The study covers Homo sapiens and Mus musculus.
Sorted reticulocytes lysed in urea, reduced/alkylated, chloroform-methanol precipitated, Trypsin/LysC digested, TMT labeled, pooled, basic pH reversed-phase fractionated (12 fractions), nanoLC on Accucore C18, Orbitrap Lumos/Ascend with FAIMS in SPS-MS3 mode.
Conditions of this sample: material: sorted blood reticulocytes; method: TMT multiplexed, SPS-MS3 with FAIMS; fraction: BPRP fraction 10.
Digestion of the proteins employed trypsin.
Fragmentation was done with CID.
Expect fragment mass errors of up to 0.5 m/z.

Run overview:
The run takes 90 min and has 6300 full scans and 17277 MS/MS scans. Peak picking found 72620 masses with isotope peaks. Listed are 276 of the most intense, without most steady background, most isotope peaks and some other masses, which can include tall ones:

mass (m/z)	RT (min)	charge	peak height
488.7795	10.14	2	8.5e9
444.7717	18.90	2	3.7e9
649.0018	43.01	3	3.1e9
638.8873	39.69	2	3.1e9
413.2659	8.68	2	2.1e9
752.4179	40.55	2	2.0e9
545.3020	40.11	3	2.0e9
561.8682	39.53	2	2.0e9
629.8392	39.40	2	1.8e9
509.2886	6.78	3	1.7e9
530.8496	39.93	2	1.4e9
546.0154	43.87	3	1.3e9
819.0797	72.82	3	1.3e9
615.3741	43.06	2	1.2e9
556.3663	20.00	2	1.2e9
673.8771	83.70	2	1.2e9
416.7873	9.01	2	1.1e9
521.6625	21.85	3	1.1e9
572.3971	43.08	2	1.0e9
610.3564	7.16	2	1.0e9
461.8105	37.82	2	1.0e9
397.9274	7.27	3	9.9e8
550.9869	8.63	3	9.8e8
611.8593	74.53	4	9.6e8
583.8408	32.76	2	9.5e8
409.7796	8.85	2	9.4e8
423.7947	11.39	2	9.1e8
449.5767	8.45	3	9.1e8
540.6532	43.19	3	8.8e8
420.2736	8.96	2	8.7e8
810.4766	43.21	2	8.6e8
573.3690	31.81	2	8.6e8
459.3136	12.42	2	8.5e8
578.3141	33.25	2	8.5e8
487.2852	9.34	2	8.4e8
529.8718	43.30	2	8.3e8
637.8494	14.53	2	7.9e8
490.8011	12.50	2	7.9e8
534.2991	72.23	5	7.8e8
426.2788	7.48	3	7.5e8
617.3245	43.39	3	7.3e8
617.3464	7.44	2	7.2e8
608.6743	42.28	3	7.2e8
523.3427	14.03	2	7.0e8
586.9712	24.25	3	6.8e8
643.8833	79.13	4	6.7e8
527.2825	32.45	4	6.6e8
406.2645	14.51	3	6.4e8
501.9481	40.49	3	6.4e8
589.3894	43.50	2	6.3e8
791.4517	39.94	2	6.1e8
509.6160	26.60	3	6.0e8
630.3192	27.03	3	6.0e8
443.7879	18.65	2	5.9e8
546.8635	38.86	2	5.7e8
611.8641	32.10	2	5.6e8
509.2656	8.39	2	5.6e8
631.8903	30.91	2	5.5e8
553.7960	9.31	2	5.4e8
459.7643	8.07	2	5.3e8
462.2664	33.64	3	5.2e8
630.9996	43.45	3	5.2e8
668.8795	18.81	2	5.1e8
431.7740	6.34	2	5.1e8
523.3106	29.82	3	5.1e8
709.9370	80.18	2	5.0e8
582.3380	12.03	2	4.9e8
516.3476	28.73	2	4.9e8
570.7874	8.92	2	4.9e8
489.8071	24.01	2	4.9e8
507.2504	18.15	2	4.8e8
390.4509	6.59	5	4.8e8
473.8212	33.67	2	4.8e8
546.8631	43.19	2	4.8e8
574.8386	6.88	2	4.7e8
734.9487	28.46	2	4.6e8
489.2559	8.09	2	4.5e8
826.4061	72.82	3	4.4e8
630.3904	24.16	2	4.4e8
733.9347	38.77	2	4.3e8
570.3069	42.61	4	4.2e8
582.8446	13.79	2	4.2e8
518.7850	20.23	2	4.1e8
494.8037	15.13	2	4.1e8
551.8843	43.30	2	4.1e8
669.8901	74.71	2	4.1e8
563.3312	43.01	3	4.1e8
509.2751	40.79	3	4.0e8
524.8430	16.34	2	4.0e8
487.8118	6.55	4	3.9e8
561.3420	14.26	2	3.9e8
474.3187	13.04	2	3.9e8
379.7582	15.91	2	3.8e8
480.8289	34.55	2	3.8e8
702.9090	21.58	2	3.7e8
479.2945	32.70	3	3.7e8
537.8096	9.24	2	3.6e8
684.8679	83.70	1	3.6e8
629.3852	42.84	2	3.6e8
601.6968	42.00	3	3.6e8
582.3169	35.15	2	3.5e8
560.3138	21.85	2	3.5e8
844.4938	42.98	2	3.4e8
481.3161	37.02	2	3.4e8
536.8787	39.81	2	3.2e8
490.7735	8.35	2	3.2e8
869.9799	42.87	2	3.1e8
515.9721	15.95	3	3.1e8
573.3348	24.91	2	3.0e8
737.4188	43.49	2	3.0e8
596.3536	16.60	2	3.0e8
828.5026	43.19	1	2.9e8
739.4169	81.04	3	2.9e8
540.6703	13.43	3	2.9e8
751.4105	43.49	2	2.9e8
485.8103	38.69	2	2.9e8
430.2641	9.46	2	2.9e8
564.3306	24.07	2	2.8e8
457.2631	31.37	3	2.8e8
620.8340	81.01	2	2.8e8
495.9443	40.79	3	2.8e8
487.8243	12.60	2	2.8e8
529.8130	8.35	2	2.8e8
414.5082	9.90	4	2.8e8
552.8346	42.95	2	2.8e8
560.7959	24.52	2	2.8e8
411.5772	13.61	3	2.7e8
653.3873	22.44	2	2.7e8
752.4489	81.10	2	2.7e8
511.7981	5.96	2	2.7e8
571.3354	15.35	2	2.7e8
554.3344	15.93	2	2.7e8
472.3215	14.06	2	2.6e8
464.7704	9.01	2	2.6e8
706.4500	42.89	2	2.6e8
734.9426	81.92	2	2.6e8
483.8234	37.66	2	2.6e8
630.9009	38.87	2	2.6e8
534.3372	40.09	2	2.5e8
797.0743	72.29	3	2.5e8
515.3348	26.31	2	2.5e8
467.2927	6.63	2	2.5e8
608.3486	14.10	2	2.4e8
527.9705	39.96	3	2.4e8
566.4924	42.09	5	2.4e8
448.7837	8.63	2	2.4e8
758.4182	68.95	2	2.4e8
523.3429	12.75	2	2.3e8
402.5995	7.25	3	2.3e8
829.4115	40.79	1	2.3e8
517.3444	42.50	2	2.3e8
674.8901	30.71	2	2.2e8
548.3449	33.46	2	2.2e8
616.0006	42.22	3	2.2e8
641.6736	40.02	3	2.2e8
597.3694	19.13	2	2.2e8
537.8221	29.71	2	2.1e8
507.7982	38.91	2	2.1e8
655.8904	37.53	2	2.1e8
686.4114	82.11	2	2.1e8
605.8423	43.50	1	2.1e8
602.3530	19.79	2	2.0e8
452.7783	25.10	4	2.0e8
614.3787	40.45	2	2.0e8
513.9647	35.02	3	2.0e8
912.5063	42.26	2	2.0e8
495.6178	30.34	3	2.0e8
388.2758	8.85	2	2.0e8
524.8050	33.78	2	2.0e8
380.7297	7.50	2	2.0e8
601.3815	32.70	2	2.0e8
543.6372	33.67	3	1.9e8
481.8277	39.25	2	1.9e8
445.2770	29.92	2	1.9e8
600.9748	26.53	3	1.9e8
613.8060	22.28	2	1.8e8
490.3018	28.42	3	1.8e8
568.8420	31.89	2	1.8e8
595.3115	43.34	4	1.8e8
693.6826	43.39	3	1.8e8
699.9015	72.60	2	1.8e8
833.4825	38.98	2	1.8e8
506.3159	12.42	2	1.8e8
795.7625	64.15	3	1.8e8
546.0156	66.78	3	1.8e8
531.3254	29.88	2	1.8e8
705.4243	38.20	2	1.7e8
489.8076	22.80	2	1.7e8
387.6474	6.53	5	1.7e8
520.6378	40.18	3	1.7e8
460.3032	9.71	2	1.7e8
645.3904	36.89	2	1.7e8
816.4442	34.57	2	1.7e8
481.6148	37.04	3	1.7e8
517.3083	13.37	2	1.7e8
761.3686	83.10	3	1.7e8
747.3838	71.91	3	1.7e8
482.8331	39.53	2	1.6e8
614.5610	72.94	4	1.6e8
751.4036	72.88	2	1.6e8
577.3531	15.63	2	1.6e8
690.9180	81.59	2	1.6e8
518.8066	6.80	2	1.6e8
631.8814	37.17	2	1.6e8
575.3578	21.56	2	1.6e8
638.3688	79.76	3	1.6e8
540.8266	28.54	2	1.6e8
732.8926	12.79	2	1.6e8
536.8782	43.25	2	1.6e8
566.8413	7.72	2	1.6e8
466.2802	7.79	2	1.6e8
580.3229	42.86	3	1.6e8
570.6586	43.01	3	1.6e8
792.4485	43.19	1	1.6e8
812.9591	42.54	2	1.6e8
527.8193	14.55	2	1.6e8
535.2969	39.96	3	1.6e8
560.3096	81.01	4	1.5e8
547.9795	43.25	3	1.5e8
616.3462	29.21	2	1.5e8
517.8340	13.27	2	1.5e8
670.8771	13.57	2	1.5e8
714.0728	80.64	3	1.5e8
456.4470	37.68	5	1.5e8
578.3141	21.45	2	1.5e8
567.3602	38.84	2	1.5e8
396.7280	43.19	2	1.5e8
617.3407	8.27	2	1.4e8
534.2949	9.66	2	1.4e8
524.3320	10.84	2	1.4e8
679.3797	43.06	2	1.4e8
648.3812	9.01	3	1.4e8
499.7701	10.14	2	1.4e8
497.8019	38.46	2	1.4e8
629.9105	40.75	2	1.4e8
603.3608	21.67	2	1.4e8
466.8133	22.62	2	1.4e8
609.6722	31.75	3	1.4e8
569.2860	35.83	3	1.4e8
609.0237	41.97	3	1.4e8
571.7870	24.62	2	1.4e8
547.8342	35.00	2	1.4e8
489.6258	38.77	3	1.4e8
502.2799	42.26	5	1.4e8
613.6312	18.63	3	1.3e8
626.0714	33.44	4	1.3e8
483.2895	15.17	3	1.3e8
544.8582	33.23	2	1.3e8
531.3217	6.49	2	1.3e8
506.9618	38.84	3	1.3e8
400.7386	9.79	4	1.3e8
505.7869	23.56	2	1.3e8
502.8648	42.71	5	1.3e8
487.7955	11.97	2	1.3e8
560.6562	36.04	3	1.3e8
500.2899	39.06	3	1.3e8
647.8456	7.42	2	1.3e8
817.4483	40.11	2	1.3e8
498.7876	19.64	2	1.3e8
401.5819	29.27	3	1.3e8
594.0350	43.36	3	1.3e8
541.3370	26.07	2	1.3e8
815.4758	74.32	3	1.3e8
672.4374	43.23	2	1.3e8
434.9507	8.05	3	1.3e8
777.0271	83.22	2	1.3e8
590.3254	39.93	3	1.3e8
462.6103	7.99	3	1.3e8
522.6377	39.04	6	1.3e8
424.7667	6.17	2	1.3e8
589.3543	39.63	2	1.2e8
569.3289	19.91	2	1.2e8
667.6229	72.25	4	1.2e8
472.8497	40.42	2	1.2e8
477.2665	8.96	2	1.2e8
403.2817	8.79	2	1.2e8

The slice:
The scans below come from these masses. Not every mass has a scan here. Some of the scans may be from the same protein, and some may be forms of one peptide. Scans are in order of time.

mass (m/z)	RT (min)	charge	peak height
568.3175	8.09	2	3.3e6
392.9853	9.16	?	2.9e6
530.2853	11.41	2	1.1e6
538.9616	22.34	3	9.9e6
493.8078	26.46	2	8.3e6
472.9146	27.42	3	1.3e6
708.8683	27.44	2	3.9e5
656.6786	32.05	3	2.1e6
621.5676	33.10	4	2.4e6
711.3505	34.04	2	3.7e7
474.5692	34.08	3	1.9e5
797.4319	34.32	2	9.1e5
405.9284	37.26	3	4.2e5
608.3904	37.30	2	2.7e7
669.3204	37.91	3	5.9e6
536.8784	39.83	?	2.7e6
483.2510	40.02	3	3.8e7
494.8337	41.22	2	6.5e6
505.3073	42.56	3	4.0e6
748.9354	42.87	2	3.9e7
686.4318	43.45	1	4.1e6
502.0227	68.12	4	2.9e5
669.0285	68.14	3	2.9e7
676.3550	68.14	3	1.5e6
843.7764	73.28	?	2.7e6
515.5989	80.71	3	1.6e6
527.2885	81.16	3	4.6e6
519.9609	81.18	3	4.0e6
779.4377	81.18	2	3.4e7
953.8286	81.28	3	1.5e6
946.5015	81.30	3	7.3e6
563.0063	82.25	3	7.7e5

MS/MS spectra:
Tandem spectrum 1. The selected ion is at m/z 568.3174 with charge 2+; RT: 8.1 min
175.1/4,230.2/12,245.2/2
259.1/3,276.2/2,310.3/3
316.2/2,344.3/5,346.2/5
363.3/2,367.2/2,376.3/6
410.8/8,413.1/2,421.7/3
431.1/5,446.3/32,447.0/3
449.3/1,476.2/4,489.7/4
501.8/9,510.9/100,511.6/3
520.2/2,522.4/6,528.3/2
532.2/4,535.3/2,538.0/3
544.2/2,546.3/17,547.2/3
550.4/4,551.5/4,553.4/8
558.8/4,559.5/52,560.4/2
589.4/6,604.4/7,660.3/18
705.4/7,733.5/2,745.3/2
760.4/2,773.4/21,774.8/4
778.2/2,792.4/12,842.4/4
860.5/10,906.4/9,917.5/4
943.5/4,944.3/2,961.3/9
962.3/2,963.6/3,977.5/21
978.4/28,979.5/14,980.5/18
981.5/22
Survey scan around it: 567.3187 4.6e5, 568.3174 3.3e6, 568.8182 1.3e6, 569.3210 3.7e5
Suggested sequence: (tmt)-NSTGALSTR
Match confidence: 0.99
Source protein: Phosphatidylcholine translocator ABCB4 (Abcb4, P21440)
What each peak is:
* 175.1 = y1
* 276.2 = y2
* 476.2 = y4
* 604.4 = y6
* 705.4 = y7
* 792.4 = y8
* 344.3 = b1
* 431.1 = b2
* 532.2 = b3
* 589.4 = b4
* 660.3 = b5
* 773.4 = b6
* 860.5 = b7
* 961.3 = b8
* 259.1 = y2-NH3
* 346.2 = y3-NH3
* 842.4 = b7-H2O
* 943.5 = b8-H2O
* 559.5 = prec-H2O++
* 944.3 = b8-H2O iso1
* 962.3 = b8 iso1

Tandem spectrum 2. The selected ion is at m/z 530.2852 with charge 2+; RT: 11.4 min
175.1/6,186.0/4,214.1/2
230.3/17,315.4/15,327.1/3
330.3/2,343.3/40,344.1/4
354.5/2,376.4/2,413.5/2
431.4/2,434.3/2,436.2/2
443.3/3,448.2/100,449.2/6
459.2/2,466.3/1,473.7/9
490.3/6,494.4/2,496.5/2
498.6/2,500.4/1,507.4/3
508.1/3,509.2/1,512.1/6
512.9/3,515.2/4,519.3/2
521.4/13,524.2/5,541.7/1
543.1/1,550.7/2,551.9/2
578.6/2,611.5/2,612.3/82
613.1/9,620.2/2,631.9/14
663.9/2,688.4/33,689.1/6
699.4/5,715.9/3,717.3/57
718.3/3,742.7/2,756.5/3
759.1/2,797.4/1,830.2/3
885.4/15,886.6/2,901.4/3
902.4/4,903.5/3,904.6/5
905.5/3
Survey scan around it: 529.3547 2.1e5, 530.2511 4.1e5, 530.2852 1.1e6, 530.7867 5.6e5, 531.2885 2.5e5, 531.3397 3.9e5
Suggested sequence: (tmt)-LPGDSGER
Match confidence: 0.98
Source protein: Tumor suppressor candidate gene 1 protein homolog (Tusc1, Q673H1)
What each peak is:
* 175.1 = y1
* 448.2 = y4
* 717.3 = y7
* 343.3 = b1
* 612.3 = b4
* 699.4 = b5
* 756.5 = b6
* 885.4 = b7
* 315.4 = a1
* 521.4 = prec-H2O++
* 449.2 = y4 iso1
* 718.3 = y7 iso1

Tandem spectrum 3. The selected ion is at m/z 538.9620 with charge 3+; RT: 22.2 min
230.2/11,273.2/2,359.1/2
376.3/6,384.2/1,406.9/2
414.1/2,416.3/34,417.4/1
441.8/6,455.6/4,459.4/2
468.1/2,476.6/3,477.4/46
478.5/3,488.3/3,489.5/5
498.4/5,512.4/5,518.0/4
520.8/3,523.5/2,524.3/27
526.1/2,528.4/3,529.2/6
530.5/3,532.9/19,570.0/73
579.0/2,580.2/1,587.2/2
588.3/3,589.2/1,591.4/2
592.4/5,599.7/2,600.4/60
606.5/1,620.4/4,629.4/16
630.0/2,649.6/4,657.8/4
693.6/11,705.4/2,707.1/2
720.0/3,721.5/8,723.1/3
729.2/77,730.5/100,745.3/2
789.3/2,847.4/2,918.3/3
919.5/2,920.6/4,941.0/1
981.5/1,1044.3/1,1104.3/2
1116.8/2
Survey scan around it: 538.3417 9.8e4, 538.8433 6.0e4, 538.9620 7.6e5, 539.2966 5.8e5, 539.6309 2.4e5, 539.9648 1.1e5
Suggested sequence: unknown

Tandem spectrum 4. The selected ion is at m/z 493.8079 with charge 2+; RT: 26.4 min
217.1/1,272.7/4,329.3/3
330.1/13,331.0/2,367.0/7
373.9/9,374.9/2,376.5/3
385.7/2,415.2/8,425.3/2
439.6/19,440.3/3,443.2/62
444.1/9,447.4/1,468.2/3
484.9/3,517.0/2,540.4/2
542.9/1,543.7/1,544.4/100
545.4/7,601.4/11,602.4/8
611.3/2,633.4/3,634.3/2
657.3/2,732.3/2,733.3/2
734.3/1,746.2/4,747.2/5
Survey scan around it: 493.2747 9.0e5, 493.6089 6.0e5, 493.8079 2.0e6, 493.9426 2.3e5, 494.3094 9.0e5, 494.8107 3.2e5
Suggested sequence: SELLPAK(tmt)
Match confidence: 0.95
Source protein: Proteasome inhibitor PI31 subunit (Psmf1, Q8BHL8) (or a close relative)
What each peak is:
* 544.4 = y3
* 657.3 = y4
* 329.3 = y4++
* 330.1 = b3
* 443.2 = b4
* 425.3 = b4-H2O
* 415.2 = a4
* 484.9 = prec-H2O++
* 444.1 = b4 iso1
* 545.4 = y3 iso1

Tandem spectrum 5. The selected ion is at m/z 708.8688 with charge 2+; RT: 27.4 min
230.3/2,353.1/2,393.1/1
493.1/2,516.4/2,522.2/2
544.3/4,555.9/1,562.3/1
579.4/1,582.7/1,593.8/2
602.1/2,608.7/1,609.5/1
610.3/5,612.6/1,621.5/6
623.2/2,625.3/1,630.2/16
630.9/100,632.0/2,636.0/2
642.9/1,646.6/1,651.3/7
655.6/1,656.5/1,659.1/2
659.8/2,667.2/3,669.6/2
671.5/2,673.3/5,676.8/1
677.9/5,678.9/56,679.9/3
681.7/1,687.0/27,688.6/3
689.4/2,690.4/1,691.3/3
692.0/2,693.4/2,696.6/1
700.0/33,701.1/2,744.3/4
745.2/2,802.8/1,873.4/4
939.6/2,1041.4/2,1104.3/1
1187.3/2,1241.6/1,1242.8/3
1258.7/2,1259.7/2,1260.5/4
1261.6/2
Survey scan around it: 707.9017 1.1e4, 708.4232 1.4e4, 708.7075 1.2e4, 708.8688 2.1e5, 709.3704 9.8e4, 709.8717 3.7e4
Suggested sequence: (tmt)-YEELQVTAGR + a sodium ion in place of a proton (+21.982 Da) (site open)
Match confidence: 0.85
Source protein: Keratin, type II cytoskeletal 6A (Krt6a, P50446) (or a close relative), a common contaminant
What each peak is:
* 630.9 = y6
* 744.3 = y7
* 873.4 = y8
* 544.3 = b2
* 673.3 = b3
* 1242.8 = b9
* 700.0 = prec-H2O++
* 632.0 = y6 iso1
* 745.2 = y7 iso1

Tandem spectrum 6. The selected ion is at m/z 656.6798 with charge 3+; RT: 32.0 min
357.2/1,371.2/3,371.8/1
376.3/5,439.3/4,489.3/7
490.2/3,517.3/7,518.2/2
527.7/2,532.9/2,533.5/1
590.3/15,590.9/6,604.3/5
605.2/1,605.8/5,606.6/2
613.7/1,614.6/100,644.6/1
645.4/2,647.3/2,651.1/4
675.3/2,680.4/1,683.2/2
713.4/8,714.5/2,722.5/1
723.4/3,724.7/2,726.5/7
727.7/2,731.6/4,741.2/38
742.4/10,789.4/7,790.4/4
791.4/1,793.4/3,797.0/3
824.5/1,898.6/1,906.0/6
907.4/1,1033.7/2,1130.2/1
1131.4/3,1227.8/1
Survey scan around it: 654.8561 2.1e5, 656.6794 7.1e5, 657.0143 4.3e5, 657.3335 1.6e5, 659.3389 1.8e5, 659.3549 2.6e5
Suggested sequence: (tmt)-GTESHPPEDNWLK(tmt)
Match confidence: 0.99
Source protein: TGF-beta-activated kinase 1 and MAP3K7-binding protein 1 (Tab1, Q8CF89)
What each peak is:
* 376.3 = y1
* 675.3 = y3
* 789.4 = y4
* 614.6 = y8++
* 726.5 = y10++
* 604.3 = b4
* 741.2 = b5
* 590.3 = b9++
* 797.0 = b12++
* 713.4 = a5
* 605.2 = b4 iso1
* 742.4 = b5 iso1
* 790.4 = y4 iso1

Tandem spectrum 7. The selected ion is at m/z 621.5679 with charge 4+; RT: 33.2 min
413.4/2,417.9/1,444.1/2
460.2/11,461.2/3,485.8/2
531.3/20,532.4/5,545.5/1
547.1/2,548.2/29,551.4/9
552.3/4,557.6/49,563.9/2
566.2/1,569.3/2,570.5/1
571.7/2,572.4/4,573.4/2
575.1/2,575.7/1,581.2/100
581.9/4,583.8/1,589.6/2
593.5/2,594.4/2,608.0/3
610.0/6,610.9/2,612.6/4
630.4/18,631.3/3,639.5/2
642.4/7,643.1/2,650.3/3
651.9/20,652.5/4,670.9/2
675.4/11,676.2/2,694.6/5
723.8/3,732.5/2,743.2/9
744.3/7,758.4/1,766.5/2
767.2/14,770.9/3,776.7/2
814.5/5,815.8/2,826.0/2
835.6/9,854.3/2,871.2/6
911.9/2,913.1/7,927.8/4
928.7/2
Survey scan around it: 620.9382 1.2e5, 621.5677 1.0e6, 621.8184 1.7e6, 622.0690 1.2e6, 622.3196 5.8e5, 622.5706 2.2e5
Suggested sequence: (tmt)-NIDDGT(-h2o)SDRPYSHALVAGIDR
Match confidence: 0.30
Not ruled out: (tmt)-NIDDGTSD(-h2o)RPYSHALVAGIDR 0.20; (tmt)-NIDDGTS(-h2o)DRPYSHALVAGIDR 0.15; (tmt)-NIDDGTSDRPYS(-h2o)HALVAGIDR 0.10
Source protein: Large ribosomal subunit protein eL27 (Rpl27, P61358), if the peptide is right
What each peak is (top candidate):
* 460.2 = y4
* 531.3 = y5
* 630.4 = y6
* 814.5 = y8
* 572.4 = b3
* 767.2 = b12++
* 835.6 = b13++
* 557.6 = b13+++
* 581.2 = b14+++
* 651.9 = b16+++
* 675.4 = b17+++
* 461.2 = y4 iso1
* 532.4 = y5 iso1
* 573.4 = b3 iso1
* 631.3 = y6 iso1

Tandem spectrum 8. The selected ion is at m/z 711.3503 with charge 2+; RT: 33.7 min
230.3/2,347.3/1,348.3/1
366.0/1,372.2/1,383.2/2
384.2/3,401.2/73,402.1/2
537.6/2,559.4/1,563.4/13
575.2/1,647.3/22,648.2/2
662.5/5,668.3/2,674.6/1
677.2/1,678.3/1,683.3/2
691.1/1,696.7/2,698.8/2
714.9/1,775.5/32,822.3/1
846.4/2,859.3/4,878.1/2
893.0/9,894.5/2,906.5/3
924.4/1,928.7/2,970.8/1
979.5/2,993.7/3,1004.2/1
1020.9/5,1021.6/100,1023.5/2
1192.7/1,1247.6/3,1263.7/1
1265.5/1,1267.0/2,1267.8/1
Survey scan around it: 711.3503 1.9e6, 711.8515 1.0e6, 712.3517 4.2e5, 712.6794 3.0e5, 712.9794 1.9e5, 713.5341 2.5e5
Suggested sequence: (tmt)-GLYPDMDPER
Match confidence: 0.99
Source protein: Uroporphyrinogen decarboxylase (Urod, P70697)
What each peak is:
* 401.2 = y3
* 647.3 = y5
* 859.3 = y7
* 563.4 = b3
* 775.5 = b5
* 906.5 = b6
* 1021.6 = b7
* 1247.6 = b9
* 384.2 = y3-NH3
* 402.1 = y3 iso1
* 648.2 = y5 iso1

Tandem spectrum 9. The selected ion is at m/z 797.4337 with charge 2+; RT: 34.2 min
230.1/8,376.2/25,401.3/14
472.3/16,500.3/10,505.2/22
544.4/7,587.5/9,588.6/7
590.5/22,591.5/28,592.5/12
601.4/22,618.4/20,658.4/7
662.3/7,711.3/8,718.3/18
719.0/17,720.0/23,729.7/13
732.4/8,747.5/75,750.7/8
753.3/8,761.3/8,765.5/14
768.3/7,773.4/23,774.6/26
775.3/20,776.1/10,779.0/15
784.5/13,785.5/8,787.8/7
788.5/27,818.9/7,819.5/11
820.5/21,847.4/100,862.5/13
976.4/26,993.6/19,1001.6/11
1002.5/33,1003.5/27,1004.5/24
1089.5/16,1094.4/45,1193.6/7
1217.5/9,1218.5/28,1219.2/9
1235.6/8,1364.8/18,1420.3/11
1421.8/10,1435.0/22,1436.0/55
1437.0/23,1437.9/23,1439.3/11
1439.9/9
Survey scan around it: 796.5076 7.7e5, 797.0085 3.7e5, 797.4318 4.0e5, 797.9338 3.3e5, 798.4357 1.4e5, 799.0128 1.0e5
Suggested sequence: (tmt)-GNVTMDEIEK(tmt)
Match confidence: 0.99
Source protein: Phosphatidylcholine translocator ABCB4 (Abcb4, P21440)
What each peak is:
* 376.2 = y1
* 505.2 = y2
* 618.4 = y3
* 747.5 = y4
* 862.5 = y5
* 993.6 = y6
* 1094.4 = y7
* 1193.6 = y8
* 401.3 = b2
* 500.3 = b3
* 601.4 = b4
* 732.4 = b5
* 847.4 = b6
* 976.4 = b7
* 1089.5 = b8
* 1218.5 = b9
* 472.3 = a3
* 788.5 = prec-H2O++

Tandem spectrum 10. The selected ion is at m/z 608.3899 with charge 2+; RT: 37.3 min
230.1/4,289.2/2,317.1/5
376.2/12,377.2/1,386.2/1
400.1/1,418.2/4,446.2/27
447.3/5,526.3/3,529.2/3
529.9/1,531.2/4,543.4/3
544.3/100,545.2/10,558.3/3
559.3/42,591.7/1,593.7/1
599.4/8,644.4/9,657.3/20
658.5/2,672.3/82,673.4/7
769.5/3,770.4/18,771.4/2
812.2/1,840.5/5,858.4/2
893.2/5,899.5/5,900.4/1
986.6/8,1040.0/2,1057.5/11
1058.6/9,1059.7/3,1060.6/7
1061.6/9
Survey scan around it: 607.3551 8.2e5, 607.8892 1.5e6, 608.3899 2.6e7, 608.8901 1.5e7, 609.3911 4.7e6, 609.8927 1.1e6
Relative to scan 4, this peptide measures about 229.16 Da heavier. The peaks in common include that scan's y3 and y4. Shifted by that mass: that scan's b3 to 559.3, b4 to 672.3.
Suggested sequence: (tmt)-SELLPAK(tmt)
Match confidence: 0.98
Source protein: Proteasome inhibitor PI31 subunit (Psmf1, Q8BHL8) (or a close relative)
What each peak is:
* 376.2 = y1
* 447.3 = y2
* 544.3 = y3
* 657.3 = y4
* 770.4 = y5
* 899.5 = y6
* 317.1 = b1
* 446.2 = b2
* 559.3 = b3
* 672.3 = b4
* 769.5 = b5
* 840.5 = b6
* 526.3 = y3-H2O
* 289.2 = a1
* 418.2 = a2
* 531.2 = a3
* 644.4 = a4
* 599.4 = prec-H2O++
* 377.2 = y1 iso1
* 545.2 = y3 iso1
* 658.5 = y4 iso1
* 673.4 = b4 iso1
* 771.4 = y5 iso1
* 900.4 = y6 iso1

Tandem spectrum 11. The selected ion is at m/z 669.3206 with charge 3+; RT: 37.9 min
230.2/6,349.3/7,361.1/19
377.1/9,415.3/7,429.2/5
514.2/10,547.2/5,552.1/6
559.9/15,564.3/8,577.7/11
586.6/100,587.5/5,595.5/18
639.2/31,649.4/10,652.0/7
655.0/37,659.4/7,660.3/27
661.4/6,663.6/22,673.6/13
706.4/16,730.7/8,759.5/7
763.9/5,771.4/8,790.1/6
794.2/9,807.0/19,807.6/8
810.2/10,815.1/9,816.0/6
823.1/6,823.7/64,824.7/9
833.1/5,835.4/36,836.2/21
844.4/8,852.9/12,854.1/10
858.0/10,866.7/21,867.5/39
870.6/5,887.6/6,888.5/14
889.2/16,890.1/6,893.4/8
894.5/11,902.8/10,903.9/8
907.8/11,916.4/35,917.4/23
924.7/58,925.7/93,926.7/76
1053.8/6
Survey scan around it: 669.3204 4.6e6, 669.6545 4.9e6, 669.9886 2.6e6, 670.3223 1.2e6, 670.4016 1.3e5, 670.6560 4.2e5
Suggested sequence: (tmt)-FSNQETC(cam)VEIGESVR and a sodium ion in place of a proton (+21.982 Da), position not fixed by the fragments
Match confidence: 0.90
Source protein: Ribose-phosphate pyrophosphokinase 1 (Prps1, Q9D7G0)
What each peak is:
* 361.1 = y3
* 547.2 = y5
* 660.3 = y6
* 586.6 = y10++
* 377.1 = b1
* 706.4 = b4
* 835.4 = b5
* 730.7 = b10++
* 823.7 = b12++
* 916.4 = b14++
* 893.4 = y8-NH3
* 858.0 = b13-H2O++
* 349.3 = a1
* 663.6 = prec-H2O+++
* 661.4 = y6 iso1
* 836.2 = b5 iso1

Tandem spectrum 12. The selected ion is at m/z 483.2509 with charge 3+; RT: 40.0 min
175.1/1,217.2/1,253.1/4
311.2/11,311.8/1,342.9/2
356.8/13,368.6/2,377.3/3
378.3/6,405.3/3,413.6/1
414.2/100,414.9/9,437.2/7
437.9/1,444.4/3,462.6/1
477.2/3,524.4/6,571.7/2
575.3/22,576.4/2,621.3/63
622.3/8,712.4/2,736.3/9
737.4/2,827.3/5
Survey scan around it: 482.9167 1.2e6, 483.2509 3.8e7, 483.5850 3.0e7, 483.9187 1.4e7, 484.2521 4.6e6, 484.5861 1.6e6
Suggested sequence: (tmt)-TIMHDPFAMR
Match confidence: 0.99
Source protein: Phosphoenolpyruvate carboxykinase [GTP], mitochondrial (Pck2, Q8BH04)
What each peak is:
* 175.1 = y1
* 377.3 = y3
* 524.4 = y4
* 621.3 = y5
* 311.2 = y5++
* 736.3 = y6
* 368.6 = y6++
* 437.2 = y7++
* 444.4 = b2
* 575.3 = b3
* 712.4 = b4
* 356.8 = b4++
* 827.3 = b5
* 414.2 = b5++
* 571.7 = b8++
* 405.3 = b5-H2O++
* 576.4 = b3 iso1
* 622.3 = y5 iso1
* 737.4 = y6 iso1

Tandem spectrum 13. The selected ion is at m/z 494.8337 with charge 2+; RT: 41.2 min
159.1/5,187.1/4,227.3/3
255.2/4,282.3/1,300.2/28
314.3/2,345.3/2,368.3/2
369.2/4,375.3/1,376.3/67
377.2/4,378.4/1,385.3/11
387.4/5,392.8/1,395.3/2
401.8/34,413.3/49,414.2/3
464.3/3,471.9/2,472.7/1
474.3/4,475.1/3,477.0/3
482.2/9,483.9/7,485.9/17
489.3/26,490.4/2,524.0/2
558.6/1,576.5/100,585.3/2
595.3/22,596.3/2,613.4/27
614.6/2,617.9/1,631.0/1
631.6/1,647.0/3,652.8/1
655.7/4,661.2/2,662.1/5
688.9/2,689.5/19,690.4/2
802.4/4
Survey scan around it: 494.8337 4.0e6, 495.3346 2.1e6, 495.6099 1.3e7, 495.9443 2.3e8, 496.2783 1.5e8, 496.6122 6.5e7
Suggested sequence: SVLISLK(tmt)
Match confidence: 0.50
Not ruled out: SVIISIK(tmt) 0.50
Source protein: Clathrin light chain A (Clta, O08585) (or a close relative)
What each peak is (top candidate):
* 376.3 = y1
* 489.3 = y2
* 576.5 = y3
* 689.5 = y4
* 345.3 = y4++
* 802.4 = y5
* 401.8 = y5++
* 187.1 = b2
* 300.2 = b3
* 413.3 = b4
* 613.4 = b6
* 482.2 = b5-H2O
* 595.3 = b6-H2O
* 159.1 = a2
* 385.3 = a4
* 485.9 = prec-H2O++
* 377.2 = y1 iso1
* 414.2 = b4 iso1
* 490.4 = y2 iso1
* 596.3 = b6-H2O iso1
* 614.6 = b6 iso1
* 690.4 = y4 iso1

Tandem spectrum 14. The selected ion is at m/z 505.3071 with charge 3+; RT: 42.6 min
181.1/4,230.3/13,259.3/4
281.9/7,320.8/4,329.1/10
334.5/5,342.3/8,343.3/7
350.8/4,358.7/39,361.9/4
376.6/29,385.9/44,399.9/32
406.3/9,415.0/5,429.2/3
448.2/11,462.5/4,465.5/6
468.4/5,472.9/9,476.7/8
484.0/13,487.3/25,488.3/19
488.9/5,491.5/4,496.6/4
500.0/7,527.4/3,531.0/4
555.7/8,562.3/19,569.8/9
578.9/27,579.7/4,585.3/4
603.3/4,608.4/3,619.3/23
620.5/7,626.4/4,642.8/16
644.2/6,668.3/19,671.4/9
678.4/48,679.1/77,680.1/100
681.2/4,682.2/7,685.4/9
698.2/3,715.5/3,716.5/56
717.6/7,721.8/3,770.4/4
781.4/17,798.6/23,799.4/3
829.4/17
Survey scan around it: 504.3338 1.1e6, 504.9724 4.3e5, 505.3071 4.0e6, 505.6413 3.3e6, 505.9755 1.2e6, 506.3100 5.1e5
Suggested sequence: (tmt)-MRPALPGWK(tmt)
Match confidence: 0.99
Source protein: Phosphoenolpyruvate carboxykinase [GTP], mitochondrial (Pck2, Q8BH04)
What each peak is:
* 562.3 = y2
* 619.3 = y3
* 716.5 = y4
* 358.7 = y4++
* 829.4 = y5
* 685.4 = b4
* 798.6 = b5
* 399.9 = b5++
* 448.2 = b6++
* 476.7 = b7++
* 569.8 = b8++
* 620.5 = y3 iso1
* 717.6 = y4 iso1
* 799.4 = b5 iso1

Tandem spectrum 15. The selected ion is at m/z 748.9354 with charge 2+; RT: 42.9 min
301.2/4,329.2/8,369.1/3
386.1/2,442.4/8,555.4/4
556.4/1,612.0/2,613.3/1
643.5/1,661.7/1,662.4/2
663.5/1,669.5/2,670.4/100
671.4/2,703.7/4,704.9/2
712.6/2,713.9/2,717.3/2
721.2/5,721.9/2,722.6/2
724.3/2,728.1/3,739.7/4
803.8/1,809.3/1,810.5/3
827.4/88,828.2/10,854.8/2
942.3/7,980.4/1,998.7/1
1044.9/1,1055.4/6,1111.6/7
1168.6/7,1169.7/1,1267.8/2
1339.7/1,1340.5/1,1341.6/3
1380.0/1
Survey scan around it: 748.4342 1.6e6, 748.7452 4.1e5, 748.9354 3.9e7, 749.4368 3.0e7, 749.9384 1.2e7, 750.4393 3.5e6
Suggested sequence: (tmt)-VLIDPSSGLPNR
Match confidence: 0.99
Source protein: Proteasome inhibitor PI31 subunit (Psmf1, Q8BHL8)
What each peak is:
* 827.4 = y8
* 942.3 = y9
* 1055.4 = y10
* 1168.6 = y11
* 329.2 = b1
* 442.4 = b2
* 555.4 = b3
* 670.4 = b4
* 1111.6 = b9
* 369.1 = y3-NH3
* 810.5 = y8-NH3
* 301.2 = a1
* 671.4 = b4 iso1
* 1169.7 = y11 iso1

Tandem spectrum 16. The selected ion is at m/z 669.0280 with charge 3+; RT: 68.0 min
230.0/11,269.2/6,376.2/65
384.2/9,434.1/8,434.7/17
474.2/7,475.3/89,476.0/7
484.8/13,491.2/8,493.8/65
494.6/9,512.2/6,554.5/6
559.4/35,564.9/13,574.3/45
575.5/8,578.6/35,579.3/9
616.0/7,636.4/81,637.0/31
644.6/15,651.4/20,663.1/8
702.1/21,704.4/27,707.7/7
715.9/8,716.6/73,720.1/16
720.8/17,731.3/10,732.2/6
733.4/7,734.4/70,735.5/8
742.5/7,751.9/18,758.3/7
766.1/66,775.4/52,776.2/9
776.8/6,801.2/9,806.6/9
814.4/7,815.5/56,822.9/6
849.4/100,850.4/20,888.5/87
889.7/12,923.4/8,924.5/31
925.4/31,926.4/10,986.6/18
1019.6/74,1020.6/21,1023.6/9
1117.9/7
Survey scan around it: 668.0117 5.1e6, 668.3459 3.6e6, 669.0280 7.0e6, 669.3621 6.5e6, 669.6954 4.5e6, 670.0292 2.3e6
Suggested sequence: (tmt)-MLTEAIMHDC(cam)VVK(tmt)
Match confidence: 0.99
Source protein: Eukaryotic translation initiation factor 4 gamma 1 (Eif4g1, Q6NZJ6) (or a close relative)
What each peak is:
* 376.2 = y1
* 475.3 = y2
* 574.3 = y3
* 734.4 = y4
* 849.4 = y5
* 986.6 = y6
* 493.8 = y6++
* 559.4 = y7++
* 616.0 = y8++
* 651.4 = y9++
* 434.7 = y9+++
* 715.9 = y10++
* 822.9 = y12++
* 474.2 = b2
* 704.4 = b4
* 775.4 = b5
* 888.5 = b6
* 1019.6 = b7
* 578.6 = b8++
* 636.4 = b9++
* 716.6 = b10++
* 815.5 = b12++
* 484.8 = y6-H2O++
* 806.6 = b12-H2O++
* 766.1 = b11++ or y11++
* 663.1 = prec-H2O+++
* 575.5 = y3 iso1
* 735.5 = y4 iso1
* 776.2 = b5 iso1
* 850.4 = y5 iso1
* 1020.6 = b7 iso1

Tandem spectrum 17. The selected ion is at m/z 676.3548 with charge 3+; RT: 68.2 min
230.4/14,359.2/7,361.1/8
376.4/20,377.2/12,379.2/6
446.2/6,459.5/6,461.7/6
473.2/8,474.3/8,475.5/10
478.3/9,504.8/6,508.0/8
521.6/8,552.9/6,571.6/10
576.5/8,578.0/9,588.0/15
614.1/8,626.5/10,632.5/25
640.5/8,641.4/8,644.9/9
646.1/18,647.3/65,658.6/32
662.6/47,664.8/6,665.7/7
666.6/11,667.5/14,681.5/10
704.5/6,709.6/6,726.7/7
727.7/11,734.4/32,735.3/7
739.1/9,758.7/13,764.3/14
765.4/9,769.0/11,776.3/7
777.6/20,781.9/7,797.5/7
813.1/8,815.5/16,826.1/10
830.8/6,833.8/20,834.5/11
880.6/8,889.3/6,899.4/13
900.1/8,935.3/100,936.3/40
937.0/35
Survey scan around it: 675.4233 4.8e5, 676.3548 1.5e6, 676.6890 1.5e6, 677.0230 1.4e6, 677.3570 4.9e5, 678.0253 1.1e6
Relative to scan 16, the neutral mass is about 21.98 Da heavier. The peaks in common include scan 16's b4, y1, y2 and y4. Shifted by that mass, divided by the ion's charge: scan 16's b9++ to 647.3, b10++ to 727.7, y6++ to 504.8, y9++ to 662.6, y12++ to 833.8.
Suggested sequence: (tmt)-MLTEAIMHDC(cam)VVK(tmt) with a sodium ion in place of a proton (+21.982 Da) (unlocalised)
Match confidence: 0.90
Source protein: Eukaryotic translation initiation factor 4 gamma 1 (Eif4g1, Q6NZJ6) (or a close relative)
What each peak is:
* 376.4 = y1
* 475.5 = y2
* 734.4 = y4
* 504.8 = y6++
* 662.6 = y9++
* 777.6 = y11++
* 833.8 = y12++
* 361.1 = b1
* 704.5 = b4
* 647.3 = b9++
* 727.7 = b10++
* 446.2 = a2
* 735.3 = y4 iso1

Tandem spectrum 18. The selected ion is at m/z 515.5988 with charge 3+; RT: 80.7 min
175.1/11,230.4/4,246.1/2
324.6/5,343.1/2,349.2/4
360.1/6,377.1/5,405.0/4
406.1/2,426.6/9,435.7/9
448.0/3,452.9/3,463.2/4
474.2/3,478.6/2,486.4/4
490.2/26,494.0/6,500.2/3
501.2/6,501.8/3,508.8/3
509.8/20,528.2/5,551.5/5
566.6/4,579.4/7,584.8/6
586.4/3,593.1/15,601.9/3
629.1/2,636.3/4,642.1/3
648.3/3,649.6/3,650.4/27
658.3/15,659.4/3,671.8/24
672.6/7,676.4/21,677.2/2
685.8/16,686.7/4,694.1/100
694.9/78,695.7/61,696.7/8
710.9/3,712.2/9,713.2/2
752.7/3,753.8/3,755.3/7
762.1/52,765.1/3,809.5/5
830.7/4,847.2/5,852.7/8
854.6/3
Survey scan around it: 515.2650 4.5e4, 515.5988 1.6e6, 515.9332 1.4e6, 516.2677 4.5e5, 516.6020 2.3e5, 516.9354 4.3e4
Suggested sequence: (tmt)-FLWPGFGENAR + a sodium ion in place of a proton (+21.982 Da) (site open)
Match confidence: 0.90
Source protein: Phosphoenolpyruvate carboxykinase [GTP], mitochondrial (Pck2, Q8BH04)
What each peak is:
* 175.1 = y1
* 246.1 = y2
* 360.1 = y3
* 435.7 = y8++
* 377.1 = b1
* 490.2 = b2
* 676.4 = b3
* 593.1 = b8++
* 650.4 = b9++
* 685.8 = b10++
* 658.3 = b3-H2O
* 426.6 = y8-NH3++ or y8-H2O++
* 509.8 = prec-H2O+++
* 659.4 = b3-H2O iso1
* 677.2 = b3 iso1

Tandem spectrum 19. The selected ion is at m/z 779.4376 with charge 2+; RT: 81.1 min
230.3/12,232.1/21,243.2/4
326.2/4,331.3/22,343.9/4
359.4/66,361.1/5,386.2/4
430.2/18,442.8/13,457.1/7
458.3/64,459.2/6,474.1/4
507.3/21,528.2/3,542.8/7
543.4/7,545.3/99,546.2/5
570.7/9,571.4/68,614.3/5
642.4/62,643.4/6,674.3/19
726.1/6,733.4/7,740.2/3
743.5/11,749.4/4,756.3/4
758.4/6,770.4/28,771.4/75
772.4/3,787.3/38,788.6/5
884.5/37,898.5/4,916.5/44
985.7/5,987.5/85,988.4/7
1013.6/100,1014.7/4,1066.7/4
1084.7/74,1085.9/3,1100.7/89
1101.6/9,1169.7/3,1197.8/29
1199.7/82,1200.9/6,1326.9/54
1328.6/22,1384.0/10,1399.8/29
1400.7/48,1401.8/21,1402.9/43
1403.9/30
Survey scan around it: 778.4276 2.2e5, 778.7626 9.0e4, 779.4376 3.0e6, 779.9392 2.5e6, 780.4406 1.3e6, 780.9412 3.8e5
Suggested sequence: (tmt)-EVLAELEALEGR
Match confidence: 0.99
Source protein: Phosphoenolpyruvate carboxykinase [GTP], mitochondrial (Pck2, Q8BH04)
What each peak is:
* 232.1 = y2
* 361.1 = y3
* 474.1 = y4
* 545.3 = y5
* 674.3 = y6
* 787.3 = y7
* 916.5 = y8
* 987.5 = y9
* 1100.7 = y10
* 1199.7 = y11
* 359.4 = b1
* 458.3 = b2
* 571.4 = b3
* 642.4 = b4
* 771.4 = b5
* 884.5 = b6
* 1013.6 = b7
* 1084.7 = b8
* 1197.8 = b9
* 1326.9 = b10
* 1384.0 = b11
* 457.1 = y4-NH3
* 528.2 = y5-NH3
* 898.5 = y8-H2O
* 1066.7 = b8-H2O
* 331.3 = a1
* 430.2 = a2
* 543.4 = a3
* 614.3 = a4
* 743.5 = a5
* 985.7 = a7
* 1169.7 = a9
* 459.2 = b2 iso1
* 546.2 = y5 iso1
* 643.4 = b4 iso1
* 772.4 = b5 iso1
* 988.4 = y9 iso1
* 1014.7 = b7 iso1
* 1101.6 = y10 iso1
* 1200.9 = y11 iso1

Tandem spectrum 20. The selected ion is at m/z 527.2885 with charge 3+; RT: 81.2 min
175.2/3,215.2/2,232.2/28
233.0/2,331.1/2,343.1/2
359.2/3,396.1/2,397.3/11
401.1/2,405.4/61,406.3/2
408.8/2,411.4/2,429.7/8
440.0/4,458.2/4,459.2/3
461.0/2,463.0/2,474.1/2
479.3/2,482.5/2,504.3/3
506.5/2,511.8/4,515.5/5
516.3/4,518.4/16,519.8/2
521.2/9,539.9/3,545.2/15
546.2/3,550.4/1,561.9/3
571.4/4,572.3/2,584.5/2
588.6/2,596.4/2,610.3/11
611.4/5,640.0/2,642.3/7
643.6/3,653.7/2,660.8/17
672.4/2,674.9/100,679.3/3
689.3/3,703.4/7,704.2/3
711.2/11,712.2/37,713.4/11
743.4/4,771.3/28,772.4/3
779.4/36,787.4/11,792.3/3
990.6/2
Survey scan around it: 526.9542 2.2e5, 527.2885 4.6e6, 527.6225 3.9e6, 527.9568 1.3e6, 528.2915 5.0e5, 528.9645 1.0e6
Against scan 19, the neutral mass is about 21.98 Da heavier. Shared peaks include scan 19's b1, b2, b3, b4, b5, y2 and y5.
Suggested sequence: (tmt)-EVLAELEALEGR, carrying a sodium ion in place of a proton (+21.982 Da) at an undetermined site
Match confidence: 0.90
Source protein: Phosphoenolpyruvate carboxykinase [GTP], mitochondrial (Pck2, Q8BH04)
What each peak is:
* 175.2 = y1
* 232.2 = y2
* 545.2 = y5
* 405.4 = y7++
* 561.9 = y10++
* 359.2 = b1
* 458.2 = b2
* 571.4 = b3
* 642.3 = b4
* 771.3 = b5
* 518.4 = b7++
* 610.3 = b9++
* 674.9 = b10++
* 703.4 = b11++
* 792.3 = y7-NH3
* 521.2 = prec-H2O+++
* 546.2 = y5 iso1
* 572.3 = b3 iso1
* 772.4 = b5 iso1

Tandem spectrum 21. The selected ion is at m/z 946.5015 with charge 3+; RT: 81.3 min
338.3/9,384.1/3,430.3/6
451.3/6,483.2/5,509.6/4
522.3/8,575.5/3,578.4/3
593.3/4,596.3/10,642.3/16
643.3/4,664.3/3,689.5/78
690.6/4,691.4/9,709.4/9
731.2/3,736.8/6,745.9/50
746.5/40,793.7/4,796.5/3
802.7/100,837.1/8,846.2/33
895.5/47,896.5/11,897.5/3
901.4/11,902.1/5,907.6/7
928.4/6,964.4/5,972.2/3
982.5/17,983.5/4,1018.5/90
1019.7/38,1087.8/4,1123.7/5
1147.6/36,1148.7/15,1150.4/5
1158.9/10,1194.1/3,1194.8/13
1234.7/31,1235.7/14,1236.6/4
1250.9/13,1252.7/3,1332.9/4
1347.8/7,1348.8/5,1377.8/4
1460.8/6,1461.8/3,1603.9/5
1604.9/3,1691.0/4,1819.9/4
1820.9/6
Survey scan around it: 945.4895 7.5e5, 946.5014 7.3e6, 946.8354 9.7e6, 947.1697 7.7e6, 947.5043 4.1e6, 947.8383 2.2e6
Suggested sequence: (tmt)-AEPDPGVSPAQVLLSEPQEAAALYR
Match confidence: 0.99
Source protein: Acylpeptide hydrolase (Apeh, A0A0A6YXV0)
What each peak is:
* 338.3 = y2
* 451.3 = y3
* 522.3 = y4
* 593.3 = y5
* 664.3 = y6
* 1018.5 = y9
* 1147.6 = y10
* 1234.7 = y11
* 1347.8 = y12
* 1460.8 = y13
* 731.2 = y13++
* 928.4 = y17++
* 972.2 = y18++
* 430.3 = b2
* 642.3 = b4
* 796.5 = b6
* 895.5 = b7
* 982.5 = b8
* 1377.8 = b12
* 689.5 = b12++
* 745.9 = b13++
* 1603.9 = b14
* 802.7 = b14++
* 1691.0 = b15
* 846.2 = b15++
* 1819.9 = b16
* 1087.8 = b19++
* 1158.9 = b21++
* 1194.1 = b22++
* 1250.9 = b23++
* 736.8 = b13-H2O++
* 837.1 = b15-H2O++
* 901.4 = b16-H2O++
* 643.3 = b4 iso1
* 896.5 = b7 iso1
* 983.5 = b8 iso1
* 1019.7 = y9 iso1
* 1148.7 = y10 iso1
* 1235.7 = y11 iso1
* 1348.8 = y12 iso1
* 1461.8 = y13 iso1
* 1604.9 = b14 iso1
* 1820.9 = b16 iso1

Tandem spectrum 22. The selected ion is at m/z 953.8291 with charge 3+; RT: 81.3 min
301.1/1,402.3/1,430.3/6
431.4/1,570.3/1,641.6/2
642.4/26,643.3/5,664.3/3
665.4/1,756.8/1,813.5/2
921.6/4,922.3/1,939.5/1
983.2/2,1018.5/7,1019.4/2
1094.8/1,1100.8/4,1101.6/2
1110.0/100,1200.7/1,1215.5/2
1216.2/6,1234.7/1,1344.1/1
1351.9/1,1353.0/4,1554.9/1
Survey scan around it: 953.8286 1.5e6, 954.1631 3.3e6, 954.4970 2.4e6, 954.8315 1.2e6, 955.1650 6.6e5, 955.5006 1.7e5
Suggested sequence: unknown

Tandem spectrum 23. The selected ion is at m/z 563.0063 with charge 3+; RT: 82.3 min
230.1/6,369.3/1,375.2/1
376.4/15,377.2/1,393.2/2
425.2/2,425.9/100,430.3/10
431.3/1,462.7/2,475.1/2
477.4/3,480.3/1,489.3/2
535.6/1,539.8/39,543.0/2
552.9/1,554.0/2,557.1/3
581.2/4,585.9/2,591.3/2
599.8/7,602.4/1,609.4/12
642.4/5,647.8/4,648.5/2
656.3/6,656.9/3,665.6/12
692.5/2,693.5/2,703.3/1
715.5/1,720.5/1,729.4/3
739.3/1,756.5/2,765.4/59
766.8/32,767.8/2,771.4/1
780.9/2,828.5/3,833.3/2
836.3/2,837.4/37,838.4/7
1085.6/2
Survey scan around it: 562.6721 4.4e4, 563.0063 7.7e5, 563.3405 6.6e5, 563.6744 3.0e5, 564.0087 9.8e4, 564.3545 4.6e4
Suggested sequence: (tmt)-YSEIDIILLK(tmt) with a sodium ion in place of a proton (+21.982 Da); the site is not settled
Match confidence: 0.90
Source protein: Transportin-2 (Tnpo2, Q99LG2)
What each peak is:
* 376.4 = y1
* 489.3 = y2
* 828.5 = y5
* 539.8 = y7++
* 393.2 = b1
* 609.4 = b3
* 430.3 = b5++
* 599.8 = b8++
* 656.3 = b9++
* 581.2 = a3
* 557.1 = prec-H2O+++
* 377.2 = y1 iso1

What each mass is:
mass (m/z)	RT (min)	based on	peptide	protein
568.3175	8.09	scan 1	(tmt)-NSTGALSTR	Abcb4
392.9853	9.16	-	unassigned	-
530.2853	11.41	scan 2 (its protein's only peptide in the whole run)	(tmt)-LPGDSGER	Tusc1 (rests on one peptide)
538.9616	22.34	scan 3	unassigned	-
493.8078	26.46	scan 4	SELLPAK(tmt)	Psmf1 (or a close relative)
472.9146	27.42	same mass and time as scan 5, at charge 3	(tmt)-YEELQVTAGR + a sodium ion in place of a proton (+21.982 Da) (site open)	Krt6a (or a close relative), a contaminant
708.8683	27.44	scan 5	(tmt)-YEELQVTAGR + a sodium ion in place of a proton (+21.982 Da) (site open)	Krt6a (or a close relative), a contaminant
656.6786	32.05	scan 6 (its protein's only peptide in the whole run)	(tmt)-GTESHPPEDNWLK(tmt)	Tab1 (rests on one peptide)
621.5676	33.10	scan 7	(tmt)-NIDDGT(-h2o)SDRPYSHALVAGIDR (only a guess)	Rpl27, if the peptide is right
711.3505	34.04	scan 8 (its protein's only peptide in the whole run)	(tmt)-GLYPDMDPER	Urod (rests on one peptide)
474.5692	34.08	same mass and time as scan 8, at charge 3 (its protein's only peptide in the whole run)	(tmt)-GLYPDMDPER	Urod (rests on one peptide)
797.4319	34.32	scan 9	(tmt)-GNVTMDEIEK(tmt)	Abcb4
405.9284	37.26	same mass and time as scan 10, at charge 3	(tmt)-SELLPAK(tmt)	Psmf1 (or a close relative)
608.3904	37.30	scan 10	(tmt)-SELLPAK(tmt)	Psmf1 (or a close relative)
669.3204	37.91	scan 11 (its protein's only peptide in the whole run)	(tmt)-FSNQETC(cam)VEIGESVR with a sodium ion in place of a proton (+21.982 Da); the site is not settled	Prps1 (rests on one peptide)
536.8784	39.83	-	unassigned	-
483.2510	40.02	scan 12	(tmt)-TIMHDPFAMR	Pck2
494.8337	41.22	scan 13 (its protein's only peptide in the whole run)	SVLISLK(tmt) (I or L uncertain)	Clta (or a close relative) (rests on one peptide)
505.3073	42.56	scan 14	(tmt)-MRPALPGWK(tmt)	Pck2
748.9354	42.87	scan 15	(tmt)-VLIDPSSGLPNR	Psmf1
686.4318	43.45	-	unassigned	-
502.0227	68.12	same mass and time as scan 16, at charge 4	(tmt)-MLTEAIMHDC(cam)VVK(tmt)	Eif4g1 (or a close relative)
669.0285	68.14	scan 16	(tmt)-MLTEAIMHDC(cam)VVK(tmt)	Eif4g1 (or a close relative)
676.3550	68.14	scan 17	(tmt)-MLTEAIMHDC(cam)VVK(tmt) with a sodium ion in place of a proton (+21.982 Da); the site is not settled	Eif4g1 (or a close relative)
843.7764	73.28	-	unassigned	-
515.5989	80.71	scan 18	(tmt)-FLWPGFGENAR with a sodium ion in place of a proton (+21.982 Da); the site is not settled	Pck2
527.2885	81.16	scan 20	(tmt)-EVLAELEALEGR + a sodium ion in place of a proton (+21.982 Da) (site open)	Pck2
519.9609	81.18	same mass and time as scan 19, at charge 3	(tmt)-EVLAELEALEGR	Pck2
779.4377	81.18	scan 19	(tmt)-EVLAELEALEGR	Pck2
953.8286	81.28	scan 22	unassigned	-
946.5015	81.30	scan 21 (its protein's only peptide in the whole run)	(tmt)-AEPDPGVSPAQVLLSEPQEAAALYR	Apeh (rests on one peptide)
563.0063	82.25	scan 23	(tmt)-YSEIDIILLK(tmt), carrying a sodium ion in place of a proton (+21.982 Da) at an undetermined site	Tnpo2

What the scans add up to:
- Scans 1 and 9: 2 peptides of Phosphatidylcholine translocator ABCB4 (Abcb4, P21440). These scans cover residues 492-501 and 805-813 of its 1276 residues.
- Scans 4, 10 and 15: 2 peptides of Proteasome inhibitor PI31 subunit (Psmf1, Q8BHL8). These scans cover residues 51-57 and 220-231 of its 271 residues. 1 of the peptides could also come from a close relative.
- Scans 12, 14, 18, 19 and 20: 4 peptides of Phosphoenolpyruvate carboxykinase [GTP], mitochondrial (Pck2, Q8BH04). These scans cover residues 314-322, 492-501, 543-553 and 625-636 of its 640 residues.